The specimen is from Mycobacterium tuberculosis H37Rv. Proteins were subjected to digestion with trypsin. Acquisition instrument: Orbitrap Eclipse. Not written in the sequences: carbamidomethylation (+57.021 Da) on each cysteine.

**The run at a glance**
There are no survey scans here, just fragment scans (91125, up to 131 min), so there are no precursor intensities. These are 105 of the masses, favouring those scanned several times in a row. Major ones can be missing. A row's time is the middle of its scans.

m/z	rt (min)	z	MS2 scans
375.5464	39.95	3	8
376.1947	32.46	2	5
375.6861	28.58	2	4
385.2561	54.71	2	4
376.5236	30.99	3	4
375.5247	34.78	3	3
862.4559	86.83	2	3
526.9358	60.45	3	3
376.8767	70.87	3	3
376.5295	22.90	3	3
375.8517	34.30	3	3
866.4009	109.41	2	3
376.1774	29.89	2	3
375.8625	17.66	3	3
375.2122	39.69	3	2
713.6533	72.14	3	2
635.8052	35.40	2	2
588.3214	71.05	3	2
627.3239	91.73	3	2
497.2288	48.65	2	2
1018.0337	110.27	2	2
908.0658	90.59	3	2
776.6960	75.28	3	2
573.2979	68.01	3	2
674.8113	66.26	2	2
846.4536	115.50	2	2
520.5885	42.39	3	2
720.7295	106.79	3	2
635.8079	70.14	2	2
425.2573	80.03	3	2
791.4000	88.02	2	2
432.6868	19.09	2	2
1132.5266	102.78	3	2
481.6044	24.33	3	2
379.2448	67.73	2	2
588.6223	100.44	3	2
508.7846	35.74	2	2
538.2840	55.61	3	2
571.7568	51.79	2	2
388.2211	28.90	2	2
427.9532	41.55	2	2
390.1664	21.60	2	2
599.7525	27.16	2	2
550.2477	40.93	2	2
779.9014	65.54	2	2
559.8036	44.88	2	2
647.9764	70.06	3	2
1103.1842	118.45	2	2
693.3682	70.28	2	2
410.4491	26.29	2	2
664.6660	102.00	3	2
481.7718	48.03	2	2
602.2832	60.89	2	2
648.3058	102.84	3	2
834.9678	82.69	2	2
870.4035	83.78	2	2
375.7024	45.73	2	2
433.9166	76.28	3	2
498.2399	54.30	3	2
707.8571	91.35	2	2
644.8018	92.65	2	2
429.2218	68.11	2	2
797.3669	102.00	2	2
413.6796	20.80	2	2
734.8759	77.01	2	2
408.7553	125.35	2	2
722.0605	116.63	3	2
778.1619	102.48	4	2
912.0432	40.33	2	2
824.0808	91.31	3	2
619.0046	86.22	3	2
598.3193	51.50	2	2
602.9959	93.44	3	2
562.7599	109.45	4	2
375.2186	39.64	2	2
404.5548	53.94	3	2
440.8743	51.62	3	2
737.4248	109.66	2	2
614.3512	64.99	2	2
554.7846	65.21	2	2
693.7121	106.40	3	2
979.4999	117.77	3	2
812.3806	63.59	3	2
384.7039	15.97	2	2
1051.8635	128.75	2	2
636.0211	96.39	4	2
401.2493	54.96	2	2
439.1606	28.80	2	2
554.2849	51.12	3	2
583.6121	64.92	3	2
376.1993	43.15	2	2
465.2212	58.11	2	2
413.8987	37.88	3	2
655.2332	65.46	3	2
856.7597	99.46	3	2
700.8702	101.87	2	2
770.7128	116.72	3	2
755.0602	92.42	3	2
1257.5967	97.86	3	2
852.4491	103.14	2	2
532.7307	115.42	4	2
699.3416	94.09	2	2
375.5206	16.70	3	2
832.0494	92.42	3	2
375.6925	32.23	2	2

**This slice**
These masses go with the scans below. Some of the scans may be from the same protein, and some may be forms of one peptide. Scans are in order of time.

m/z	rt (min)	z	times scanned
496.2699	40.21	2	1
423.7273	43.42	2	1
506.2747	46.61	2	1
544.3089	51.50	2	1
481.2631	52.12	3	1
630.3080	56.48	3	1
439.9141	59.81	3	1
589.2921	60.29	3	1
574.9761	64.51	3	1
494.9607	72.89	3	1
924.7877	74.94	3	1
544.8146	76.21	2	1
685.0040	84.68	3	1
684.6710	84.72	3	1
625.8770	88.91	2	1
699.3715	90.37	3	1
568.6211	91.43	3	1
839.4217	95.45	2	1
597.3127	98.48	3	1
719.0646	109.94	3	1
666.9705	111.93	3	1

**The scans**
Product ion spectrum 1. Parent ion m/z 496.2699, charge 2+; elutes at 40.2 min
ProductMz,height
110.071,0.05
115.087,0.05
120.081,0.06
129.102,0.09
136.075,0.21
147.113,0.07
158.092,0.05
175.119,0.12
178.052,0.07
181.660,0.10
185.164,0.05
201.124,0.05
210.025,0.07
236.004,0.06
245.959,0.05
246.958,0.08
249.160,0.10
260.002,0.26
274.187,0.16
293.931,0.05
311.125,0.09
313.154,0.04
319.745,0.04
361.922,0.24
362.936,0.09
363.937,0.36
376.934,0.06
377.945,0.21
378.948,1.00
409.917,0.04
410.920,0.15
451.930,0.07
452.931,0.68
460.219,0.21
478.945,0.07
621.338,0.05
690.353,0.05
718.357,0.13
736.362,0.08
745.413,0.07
Leading candidate: VRDFAEVR
ID confidence: strong
Matched peaks:
mz,ion
120.08,F immonium
158.09,y1-NH3
175.12,y1
274.19,y2
621.34,y5
690.35,a6
718.36,b6
736.36,y6

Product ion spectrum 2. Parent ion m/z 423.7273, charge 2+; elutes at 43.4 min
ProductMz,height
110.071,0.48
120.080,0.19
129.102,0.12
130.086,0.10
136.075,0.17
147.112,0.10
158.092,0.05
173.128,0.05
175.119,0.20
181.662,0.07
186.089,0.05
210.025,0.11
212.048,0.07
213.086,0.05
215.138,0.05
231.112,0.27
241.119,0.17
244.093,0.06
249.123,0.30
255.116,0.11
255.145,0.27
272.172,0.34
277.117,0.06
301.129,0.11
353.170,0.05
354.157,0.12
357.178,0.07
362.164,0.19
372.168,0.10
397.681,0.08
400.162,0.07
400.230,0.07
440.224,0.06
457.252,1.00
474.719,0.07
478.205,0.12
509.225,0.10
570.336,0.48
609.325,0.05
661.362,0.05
Leading candidate: EFIGQPR
ID confidence: very strong
Matched peaks:
mz,ion
120.08,F immonium
158.09,y1-NH3
175.12,y1
249.12,a2
255.15,y2-NH3
272.17,y2
277.12,b2
400.23,y3
440.22,y4-NH3
457.25,y4
570.34,y5

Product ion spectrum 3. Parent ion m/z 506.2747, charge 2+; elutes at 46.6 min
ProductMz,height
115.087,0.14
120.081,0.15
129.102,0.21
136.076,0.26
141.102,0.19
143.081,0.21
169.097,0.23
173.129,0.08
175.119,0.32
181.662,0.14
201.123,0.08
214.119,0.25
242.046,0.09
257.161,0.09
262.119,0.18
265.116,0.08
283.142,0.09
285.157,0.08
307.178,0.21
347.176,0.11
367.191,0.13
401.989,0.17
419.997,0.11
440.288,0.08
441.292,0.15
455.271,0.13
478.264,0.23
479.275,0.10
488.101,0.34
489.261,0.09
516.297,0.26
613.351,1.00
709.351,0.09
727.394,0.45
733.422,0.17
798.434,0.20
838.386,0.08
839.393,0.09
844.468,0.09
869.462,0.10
Leading candidate: AAAANPPMIR
ID confidence: very strong
Matched peaks:
mz,ion
115.09,a2
143.08,b2
175.12,y1
214.12,b3
257.16,a4
283.14,internal ANP
285.16,b4
307.18,y5++
516.30,y4
613.35,y5
727.39,y6
798.43,y7
869.46,y8

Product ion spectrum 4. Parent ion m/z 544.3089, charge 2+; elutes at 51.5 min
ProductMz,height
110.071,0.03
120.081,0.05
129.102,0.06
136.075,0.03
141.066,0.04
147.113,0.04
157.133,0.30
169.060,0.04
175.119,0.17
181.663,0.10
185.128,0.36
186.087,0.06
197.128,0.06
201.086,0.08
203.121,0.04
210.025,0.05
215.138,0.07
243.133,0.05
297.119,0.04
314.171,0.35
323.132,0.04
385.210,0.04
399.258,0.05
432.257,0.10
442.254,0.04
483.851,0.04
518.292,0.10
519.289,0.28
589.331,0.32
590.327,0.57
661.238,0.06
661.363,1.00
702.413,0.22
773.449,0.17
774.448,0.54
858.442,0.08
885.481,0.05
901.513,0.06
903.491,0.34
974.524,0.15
Leading candidate: LAEIAASGVTR
ID confidence: very strong
Matched peaks:
mz,ion
157.13,a2
175.12,y1
185.13,b2
201.09,internal AE
215.14,internal EI-CO
243.13,internal EI
314.17,b3
385.21,internal AEIA
432.26,y4
519.29,y5
590.33,y6
661.36,y7
774.45,y8
885.48,y9-H2O
903.49,y9
974.52,y10
Looks chimeric with: ANQAIATLER/2 at m/z 543.80, with b2 186.09, y4 518.29, y5 589.33, y6 702.41, y7 773.45, y8 901.51

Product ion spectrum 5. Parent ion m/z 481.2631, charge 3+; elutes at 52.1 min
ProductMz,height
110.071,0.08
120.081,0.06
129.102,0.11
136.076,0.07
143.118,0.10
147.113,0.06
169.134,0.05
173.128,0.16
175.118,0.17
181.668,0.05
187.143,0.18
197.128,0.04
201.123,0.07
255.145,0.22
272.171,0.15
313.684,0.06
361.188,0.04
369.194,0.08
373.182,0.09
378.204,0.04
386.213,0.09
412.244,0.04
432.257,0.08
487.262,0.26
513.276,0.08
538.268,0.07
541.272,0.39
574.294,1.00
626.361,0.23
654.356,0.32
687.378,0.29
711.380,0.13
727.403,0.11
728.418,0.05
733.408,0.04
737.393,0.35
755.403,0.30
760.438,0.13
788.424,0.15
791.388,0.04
Leading candidate: TDRPAITISTNPR
ID confidence: very strong
Matched peaks:
mz,ion
173.13,internal IS-CO
175.12,y1
201.12,internal IS
255.15,y2-NH3
272.17,y2
373.18,b3
378.20,b7++
386.21,y3
487.26,y4
513.28,a5
541.27,b5
574.29,y5
626.36,a6
654.36,b6
687.38,y6
727.40,a7
737.39,b7-H2O
755.40,b7
788.42,y7

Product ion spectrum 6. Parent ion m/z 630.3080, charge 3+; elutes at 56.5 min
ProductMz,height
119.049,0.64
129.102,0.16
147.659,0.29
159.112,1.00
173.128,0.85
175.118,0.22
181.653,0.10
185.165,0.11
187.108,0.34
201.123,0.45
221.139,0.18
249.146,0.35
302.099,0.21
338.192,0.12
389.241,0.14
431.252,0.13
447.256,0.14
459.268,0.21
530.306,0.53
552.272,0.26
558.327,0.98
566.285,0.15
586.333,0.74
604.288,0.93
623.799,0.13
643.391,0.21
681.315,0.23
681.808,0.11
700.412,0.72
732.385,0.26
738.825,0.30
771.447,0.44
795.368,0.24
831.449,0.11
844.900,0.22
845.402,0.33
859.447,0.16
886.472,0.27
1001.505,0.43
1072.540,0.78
Leading candidate: TVVLDDDGNEVKPGSGMR
ID confidence: very strong
Matched peaks:
mz,ion
173.13,a2
175.12,y1
201.12,b2
566.29,y11++
604.29,y6
623.80,y12++
681.32,y13++
732.39,y7
738.83,y14++
795.37,y15++
831.45,y8
844.90,y16++
845.40,y16++ M+1
Looks chimeric with: SVADDAGLAANVR/2 at m/z 629.82, with b2 187.11, y4 459.27, y5 530.31, y6 643.39, y7 700.41, y8 771.45, y9 886.47, y10 1001.51, y11 1072.54

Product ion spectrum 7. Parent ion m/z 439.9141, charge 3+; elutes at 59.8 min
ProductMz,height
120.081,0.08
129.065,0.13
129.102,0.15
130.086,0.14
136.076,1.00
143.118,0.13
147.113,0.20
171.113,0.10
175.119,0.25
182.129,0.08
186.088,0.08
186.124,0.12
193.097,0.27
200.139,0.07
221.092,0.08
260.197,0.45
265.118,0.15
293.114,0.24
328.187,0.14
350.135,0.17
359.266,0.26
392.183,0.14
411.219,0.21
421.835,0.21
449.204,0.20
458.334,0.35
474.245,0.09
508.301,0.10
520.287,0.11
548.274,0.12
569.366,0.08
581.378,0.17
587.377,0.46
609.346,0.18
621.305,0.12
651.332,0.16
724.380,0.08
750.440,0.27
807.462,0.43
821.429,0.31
Leading candidate: VANVLPDTPHVR
ID confidence: very strong
Matched peaks:
mz,ion
143.12,a2
171.11,b2
175.12,y1
411.22,y7++
508.30,y4
609.35,y5
724.38,y6
821.43,y7
Looks chimeric with: AGYEVVLK/2 at m/z 439.75, with b2 129.07, y1 147.11, y2 260.20, y3 359.27, y4 458.33, y5 587.38, y6 750.44, y7 807.46

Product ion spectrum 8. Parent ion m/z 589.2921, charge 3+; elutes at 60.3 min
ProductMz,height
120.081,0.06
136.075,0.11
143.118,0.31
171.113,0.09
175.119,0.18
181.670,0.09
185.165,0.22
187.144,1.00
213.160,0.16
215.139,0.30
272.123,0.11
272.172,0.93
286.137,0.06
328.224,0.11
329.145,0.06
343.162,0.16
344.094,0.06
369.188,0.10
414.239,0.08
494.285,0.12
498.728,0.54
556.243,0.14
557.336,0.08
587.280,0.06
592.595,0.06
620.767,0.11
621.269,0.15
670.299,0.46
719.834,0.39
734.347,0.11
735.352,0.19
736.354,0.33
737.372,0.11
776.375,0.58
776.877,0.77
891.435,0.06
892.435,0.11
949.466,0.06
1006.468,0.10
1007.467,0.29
Leading candidate: TILVVEDGSDQDYRR
ID confidence: strong
Matched peaks:
mz,ion
136.08,Y immonium
175.12,y1
185.17,internal LV-CO
187.14,a2
213.16,internal LV
215.14,b2
328.22,b3
369.19,y5++
494.29,y3
498.73,y8++
556.24,y9++
620.77,y10++
621.27,y10++ M+1
670.30,y11++
719.83,y12++
737.37,y5
776.38,y13++
776.88,y13++ M+1

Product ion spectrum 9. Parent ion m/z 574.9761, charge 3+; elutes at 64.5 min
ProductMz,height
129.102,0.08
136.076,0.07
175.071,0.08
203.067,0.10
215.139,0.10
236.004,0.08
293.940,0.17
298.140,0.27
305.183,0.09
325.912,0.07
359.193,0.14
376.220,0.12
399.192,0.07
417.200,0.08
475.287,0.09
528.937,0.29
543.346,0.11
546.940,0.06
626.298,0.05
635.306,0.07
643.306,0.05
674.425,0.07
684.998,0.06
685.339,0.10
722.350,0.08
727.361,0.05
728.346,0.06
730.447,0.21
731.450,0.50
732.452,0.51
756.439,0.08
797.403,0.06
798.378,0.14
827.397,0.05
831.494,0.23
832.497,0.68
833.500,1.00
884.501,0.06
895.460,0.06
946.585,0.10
Leading candidate: QLAGGTDPVQAAAPGTIR
ID confidence: weak
Matched peaks:
mz,ion
643.31,b7
722.35,b8-H2O
756.44,y8
884.50,y9
Looks chimeric with: DSITGVVVASAK/2 at m/z 573.82, with b2 203.07, y3 305.18, y4 376.22, b4 417.20, y5 475.29, y8 730.45, y9 831.49

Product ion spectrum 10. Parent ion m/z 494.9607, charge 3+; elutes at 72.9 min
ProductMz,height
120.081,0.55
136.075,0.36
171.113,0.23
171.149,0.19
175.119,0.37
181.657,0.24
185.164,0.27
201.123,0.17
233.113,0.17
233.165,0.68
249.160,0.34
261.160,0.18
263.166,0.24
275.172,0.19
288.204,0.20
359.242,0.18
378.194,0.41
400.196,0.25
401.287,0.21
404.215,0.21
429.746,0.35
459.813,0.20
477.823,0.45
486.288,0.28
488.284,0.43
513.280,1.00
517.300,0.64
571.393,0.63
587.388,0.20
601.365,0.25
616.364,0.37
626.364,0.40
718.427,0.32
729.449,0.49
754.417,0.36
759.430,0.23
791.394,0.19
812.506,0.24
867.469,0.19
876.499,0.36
Leading candidate: VREQLQLVIEGAK
ID confidence: very strong
Matched peaks:
mz,ion
120.08,b2-NH3++
201.12,y2-NH3
275.17,y3
404.22,y4
513.28,b4
517.30,y5
616.36,y6
626.36,b5
729.45,y7
754.42,b6
Looks chimeric with: RNELVDGTIEAIR/3 at m/z 495.94, with y1 175.12, y2 288.20, y3 359.24, b3 400.20, y4 488.28, y5 601.37

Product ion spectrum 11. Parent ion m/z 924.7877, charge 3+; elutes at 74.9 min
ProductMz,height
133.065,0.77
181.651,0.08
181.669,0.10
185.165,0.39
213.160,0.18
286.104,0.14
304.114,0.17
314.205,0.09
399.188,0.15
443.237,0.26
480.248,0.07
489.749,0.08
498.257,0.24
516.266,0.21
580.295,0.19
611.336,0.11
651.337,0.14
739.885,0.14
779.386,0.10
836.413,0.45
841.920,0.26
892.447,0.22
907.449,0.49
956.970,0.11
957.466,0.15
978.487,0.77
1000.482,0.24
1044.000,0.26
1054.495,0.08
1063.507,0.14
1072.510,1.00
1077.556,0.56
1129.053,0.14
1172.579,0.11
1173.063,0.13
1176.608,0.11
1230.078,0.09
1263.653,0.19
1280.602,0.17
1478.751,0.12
Leading candidate: VITDSIGSSETGFGGTSVVAAGQAHGGGPR
ID confidence: very strong
Matched peaks:
mz,ion
185.17,a2
213.16,b2
286.10,internal TDS-H2O
304.11,internal TDS
314.21,b3
443.24,y5
489.75,y11++
498.26,b5-H2O
516.27,b5
580.30,y6
611.34,b6-H2O
651.34,y7
739.89,y17++
779.39,y8
836.41,y9
841.92,y19++
892.45,y20++
907.45,y10
956.97,y21++
957.47,y21++ M+1
978.49,y11
1000.48,y22++
1044.00,y23++
1063.51,y24-H2O++
1072.51,y24++
1077.56,y12
1129.05,y25++
1172.58,y26++
1230.08,y27++
1263.65,y14
1280.60,y28++
1478.75,y17

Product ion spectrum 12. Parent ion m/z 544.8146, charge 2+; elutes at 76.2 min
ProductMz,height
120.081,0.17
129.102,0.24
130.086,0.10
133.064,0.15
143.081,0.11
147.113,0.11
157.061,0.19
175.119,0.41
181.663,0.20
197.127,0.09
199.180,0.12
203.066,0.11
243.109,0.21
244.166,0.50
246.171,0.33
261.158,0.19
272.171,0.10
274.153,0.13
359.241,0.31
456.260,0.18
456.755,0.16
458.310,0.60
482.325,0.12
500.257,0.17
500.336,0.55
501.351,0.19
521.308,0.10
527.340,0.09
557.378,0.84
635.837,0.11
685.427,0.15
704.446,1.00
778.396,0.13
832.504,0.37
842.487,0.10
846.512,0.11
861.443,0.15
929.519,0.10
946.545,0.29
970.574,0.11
Leading candidate: AANQFVVALR
ID confidence: very strong
Matched peaks:
mz,ion
120.08,F immonium
143.08,b2
175.12,y1
243.11,internal NQ
359.24,y3
458.31,y4
557.38,y5
704.45,y6
832.50,y7
929.52,y8-NH3
946.55,y8

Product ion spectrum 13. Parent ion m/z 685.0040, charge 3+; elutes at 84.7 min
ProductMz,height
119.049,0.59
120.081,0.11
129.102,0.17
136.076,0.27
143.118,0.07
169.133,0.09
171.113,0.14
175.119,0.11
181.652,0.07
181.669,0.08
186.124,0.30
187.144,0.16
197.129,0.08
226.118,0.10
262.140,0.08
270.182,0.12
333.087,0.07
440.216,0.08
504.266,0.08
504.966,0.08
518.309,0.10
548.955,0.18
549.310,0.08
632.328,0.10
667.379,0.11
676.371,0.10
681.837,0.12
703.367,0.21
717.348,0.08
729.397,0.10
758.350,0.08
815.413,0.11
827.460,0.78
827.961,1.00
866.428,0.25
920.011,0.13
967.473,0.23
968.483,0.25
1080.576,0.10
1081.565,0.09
Leading candidate: VAVICGDEQLTYAQLEDK isolated at M+1
ID confidence: very strong
Matched peaks:
mz,ion
129.10,y1-H2O
136.08,Y immonium
143.12,a2
171.11,b2
262.14,y2
270.18,b3
333.09,internal CGD
504.27,y4
632.33,y5
703.37,y6
866.43,y7
967.47,y8
968.48,y8 M+1
1080.58,y9

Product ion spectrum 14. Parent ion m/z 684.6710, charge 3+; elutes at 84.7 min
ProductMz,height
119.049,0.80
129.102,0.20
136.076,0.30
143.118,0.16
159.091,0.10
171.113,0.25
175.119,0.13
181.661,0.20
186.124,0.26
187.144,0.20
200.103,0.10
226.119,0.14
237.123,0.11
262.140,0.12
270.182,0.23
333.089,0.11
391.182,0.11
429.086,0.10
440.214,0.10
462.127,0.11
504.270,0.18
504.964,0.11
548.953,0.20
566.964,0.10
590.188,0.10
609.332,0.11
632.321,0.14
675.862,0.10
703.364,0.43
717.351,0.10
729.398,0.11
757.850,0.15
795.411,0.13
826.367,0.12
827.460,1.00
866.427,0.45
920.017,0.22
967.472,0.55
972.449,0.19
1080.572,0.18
Leading candidate: VAVICGDEQLTYAQLEDK
ID confidence: very strong
Matched peaks:
mz,ion
129.10,y1-H2O
136.08,Y immonium
143.12,a2
171.11,b2
200.10,internal AQ
262.14,y2
270.18,b3
333.09,internal CGD
391.18,y3
462.13,internal CGDE
504.27,y4
632.32,y5
703.36,y6
826.37,b8-H2O
866.43,y7
967.47,y8
972.45,b9
1080.57,y9

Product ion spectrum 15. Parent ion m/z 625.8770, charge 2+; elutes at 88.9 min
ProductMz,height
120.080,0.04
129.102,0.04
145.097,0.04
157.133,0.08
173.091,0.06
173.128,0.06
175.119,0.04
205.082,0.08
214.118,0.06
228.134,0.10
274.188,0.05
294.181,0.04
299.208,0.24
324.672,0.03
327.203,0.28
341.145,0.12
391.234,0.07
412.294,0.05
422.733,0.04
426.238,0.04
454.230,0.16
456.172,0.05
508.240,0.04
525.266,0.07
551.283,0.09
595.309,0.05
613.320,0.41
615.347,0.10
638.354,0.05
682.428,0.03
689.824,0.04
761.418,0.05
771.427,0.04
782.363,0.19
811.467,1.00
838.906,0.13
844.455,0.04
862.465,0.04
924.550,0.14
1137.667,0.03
Leading candidate: IGGVIPVPLTER
ID confidence: very strong
Matched peaks:
mz,ion
175.12,y1
214.12,internal GGV
228.13,b3
294.18,internal PVP
299.21,a4
327.20,b4
615.35,y5
811.47,y7
924.55,y8
1137.67,y11

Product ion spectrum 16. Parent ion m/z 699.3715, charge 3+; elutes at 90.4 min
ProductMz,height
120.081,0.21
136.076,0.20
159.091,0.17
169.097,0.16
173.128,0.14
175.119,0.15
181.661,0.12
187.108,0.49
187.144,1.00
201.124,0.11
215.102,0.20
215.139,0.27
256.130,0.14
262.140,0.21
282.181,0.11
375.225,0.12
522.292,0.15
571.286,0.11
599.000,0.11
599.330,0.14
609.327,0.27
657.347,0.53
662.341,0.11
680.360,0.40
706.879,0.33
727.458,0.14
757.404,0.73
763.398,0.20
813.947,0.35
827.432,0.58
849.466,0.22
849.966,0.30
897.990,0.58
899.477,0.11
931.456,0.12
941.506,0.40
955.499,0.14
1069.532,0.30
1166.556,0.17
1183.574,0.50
Leading candidate: DVSPALTVGEGDIDVSLRPR
ID confidence: strong
Matched peaks:
mz,ion
175.12,y1
187.11,a2
215.10,b2
256.13,internal SPA
282.18,internal PAL
599.00,y17+++
599.33,y17+++ M+1
657.35,y12++
706.88,y13++
727.46,y6
757.40,y14++
813.95,y15++
849.47,y16++
849.97,y16++ M+1
897.99,y17++
941.51,y18++
Looks chimeric with: TLNNQFASFIDK/2 at m/z 699.36, with b2 215.14, y2 262.14, y3 375.23, y4 522.29, b5 571.29, y5 609.33, y6 680.36, y7 827.43, y9 1069.53, y10 1183.57

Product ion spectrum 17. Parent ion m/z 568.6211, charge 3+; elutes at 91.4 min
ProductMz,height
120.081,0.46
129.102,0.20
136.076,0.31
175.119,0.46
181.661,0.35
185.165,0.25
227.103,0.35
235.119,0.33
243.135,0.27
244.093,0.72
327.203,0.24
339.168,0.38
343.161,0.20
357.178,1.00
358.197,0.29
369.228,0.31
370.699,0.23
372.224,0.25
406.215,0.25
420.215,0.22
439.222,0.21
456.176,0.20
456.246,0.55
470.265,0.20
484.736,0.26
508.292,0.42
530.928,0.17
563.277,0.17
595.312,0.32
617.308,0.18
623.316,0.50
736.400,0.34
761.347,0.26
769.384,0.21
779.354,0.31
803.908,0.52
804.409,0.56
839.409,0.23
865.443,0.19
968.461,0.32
Leading candidate: PGCRPSLAELDSFVR
ID confidence: strong
Matched peaks:
mz,ion
120.08,F immonium
175.12,y1
227.10,b4-H2O++
420.22,b8++
484.74,b9++
508.29,y4
623.32,y5
736.40,y6
803.91,y14++
804.41,y14++ M+1
865.44,y7
968.46,b9

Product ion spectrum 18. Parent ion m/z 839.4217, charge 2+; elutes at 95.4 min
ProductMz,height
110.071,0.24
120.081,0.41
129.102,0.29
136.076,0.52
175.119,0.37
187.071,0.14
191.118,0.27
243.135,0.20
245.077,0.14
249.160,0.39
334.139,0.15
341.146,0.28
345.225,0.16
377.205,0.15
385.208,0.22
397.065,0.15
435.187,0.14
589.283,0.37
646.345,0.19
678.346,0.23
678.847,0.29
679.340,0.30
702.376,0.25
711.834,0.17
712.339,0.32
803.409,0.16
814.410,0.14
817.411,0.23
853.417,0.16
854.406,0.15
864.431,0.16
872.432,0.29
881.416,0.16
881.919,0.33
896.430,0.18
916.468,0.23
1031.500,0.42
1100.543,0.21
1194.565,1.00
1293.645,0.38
Leading candidate: AALEVYDVDELGLDR
ID confidence: very strong
Matched peaks:
mz,ion
136.08,Y immonium
175.12,y1
385.21,b4
589.28,y10-NH3++
702.38,y6
711.83,y12++
817.41,y7
916.47,y8
1031.50,y9
1194.57,y10
1293.65,y11

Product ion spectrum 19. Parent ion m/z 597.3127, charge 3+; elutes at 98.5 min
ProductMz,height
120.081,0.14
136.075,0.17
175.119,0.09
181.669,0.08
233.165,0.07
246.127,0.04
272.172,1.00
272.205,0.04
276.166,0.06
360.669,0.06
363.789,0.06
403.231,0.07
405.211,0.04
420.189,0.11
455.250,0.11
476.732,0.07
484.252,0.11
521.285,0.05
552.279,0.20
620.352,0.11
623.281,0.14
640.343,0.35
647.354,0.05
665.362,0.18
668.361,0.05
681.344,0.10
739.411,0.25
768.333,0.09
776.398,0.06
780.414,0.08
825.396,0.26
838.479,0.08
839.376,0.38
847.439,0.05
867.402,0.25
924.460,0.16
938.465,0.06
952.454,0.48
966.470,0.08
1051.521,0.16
Leading candidate: GHPDVFDALVVGVPDPR
ID confidence: very strong
Matched peaks:
mz,ion
120.08,F immonium
175.12,y1
272.17,y2
420.19,b8++
476.73,b9++
484.25,y4
640.34,y6
739.41,y7
768.33,b7
838.48,y8
839.38,b8
952.45,b9
1051.52,b10
Looks chimeric with: TRYDSPFVCIFETR/3 at m/z 597.62, with y2 276.17, y3 405.21, y4 552.28, b5 623.28, y5 665.36, y6 825.40, b7 867.40, y7 924.46, b8 966.47

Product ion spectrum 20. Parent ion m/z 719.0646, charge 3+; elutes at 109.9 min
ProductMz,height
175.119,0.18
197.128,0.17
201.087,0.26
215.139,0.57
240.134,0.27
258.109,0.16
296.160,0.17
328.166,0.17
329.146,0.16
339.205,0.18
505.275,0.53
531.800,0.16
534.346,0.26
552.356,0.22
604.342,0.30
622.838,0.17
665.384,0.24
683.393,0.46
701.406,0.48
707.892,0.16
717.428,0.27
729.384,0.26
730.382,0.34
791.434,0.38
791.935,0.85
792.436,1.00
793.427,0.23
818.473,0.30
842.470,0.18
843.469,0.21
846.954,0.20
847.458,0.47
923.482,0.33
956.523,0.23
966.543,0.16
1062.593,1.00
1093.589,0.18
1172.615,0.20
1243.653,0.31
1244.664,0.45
Leading candidate: GPGATSIPLEVAPFTLVGATTR
ID confidence: strong
Matched peaks:
mz,ion
175.12,y1
505.28,y5
531.80,y10++
604.34,y6
717.43,y7
818.47,y8
923.48,b10
1062.59,y10
1093.59,b12

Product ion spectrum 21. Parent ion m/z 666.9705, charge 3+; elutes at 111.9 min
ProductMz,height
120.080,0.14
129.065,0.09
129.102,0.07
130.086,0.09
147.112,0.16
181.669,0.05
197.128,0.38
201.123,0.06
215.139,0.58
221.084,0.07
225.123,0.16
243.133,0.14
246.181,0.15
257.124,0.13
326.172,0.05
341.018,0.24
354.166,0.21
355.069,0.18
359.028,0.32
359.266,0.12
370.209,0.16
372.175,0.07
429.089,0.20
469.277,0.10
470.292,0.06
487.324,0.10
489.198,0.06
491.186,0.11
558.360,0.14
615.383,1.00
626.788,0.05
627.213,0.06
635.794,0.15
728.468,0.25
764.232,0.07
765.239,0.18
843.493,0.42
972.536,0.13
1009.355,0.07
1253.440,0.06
Leading candidate: not identified

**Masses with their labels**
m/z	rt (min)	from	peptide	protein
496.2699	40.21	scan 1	VRDFAEVR	ruvB
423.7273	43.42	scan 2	EFIGQPR	ruvB
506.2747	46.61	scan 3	AAAANPPMIR	fadD19
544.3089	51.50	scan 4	LAEIAASGVTR	sdaA
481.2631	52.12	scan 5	TDRPAITISTNPR	Probable conserved transmembrane protein (O07424)
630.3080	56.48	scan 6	TVVLDDDGNEVKPGSGMR	fadD19
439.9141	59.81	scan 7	VANVLPDTPHVR	fadD19
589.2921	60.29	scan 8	TILVVEDGSDQDYRR	fadD19
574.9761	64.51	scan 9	QLAGGTDPVQAAAPGTIR (uncertain)	ndkA, if the peptide is right
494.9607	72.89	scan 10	VREQLQLVIEGAK	ruvB
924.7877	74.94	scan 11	VITDSIGSSETGFGGTSVVAAGQAHGGGPR	fadD19
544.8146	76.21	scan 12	AANQFVVALR	sdaA
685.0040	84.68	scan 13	VAVICGDEQLTYAQLEDK isolated at M+1	fadD19
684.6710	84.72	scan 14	VAVICGDEQLTYAQLEDK	fadD19
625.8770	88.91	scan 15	IGGVIPVPLTER	sdaA
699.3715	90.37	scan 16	DVSPALTVGEGDIDVSLRPR	ruvB
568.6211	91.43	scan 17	PGCRPSLAELDSFVR	fadD19
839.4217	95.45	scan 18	AALEVYDVDELGLDR	ruvB
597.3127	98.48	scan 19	GHPDVFDALVVGVPDPR	fadD19
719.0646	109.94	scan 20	GPGATSIPLEVAPFTLVGATTR	ruvB
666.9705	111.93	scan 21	not assigned	-

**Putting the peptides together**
- Scans 1, 2, 10, 16, 18 and 20: 6 peptides of Holliday junction branch migration complex subunit RuvB (ruvB, P9WGW1). These scans cover residues 8-27, 31-50, 143-164, 231-238 and 250-264 of its 344 residues.
- Scans 3, 6, 7, 8, 11, 13, 14, 17 and 19: 8 peptides of Medium/long-chain-fatty-acid--CoA/3-oxocholest-4-en-26-oate--CoA ligase (fadD19, P9WQ51). These scans cover residues 22-39, 116-142, 216-225, 325-354, 361-378, 453-469 and 482-496 of its 548 residues.
- Scans 4, 12 and 15: 3 peptides of Serine hydroxymethyltransferase (sdaA, A0A655HRF4). These scans cover residues 453-462 and 515-537 of its 888 residues.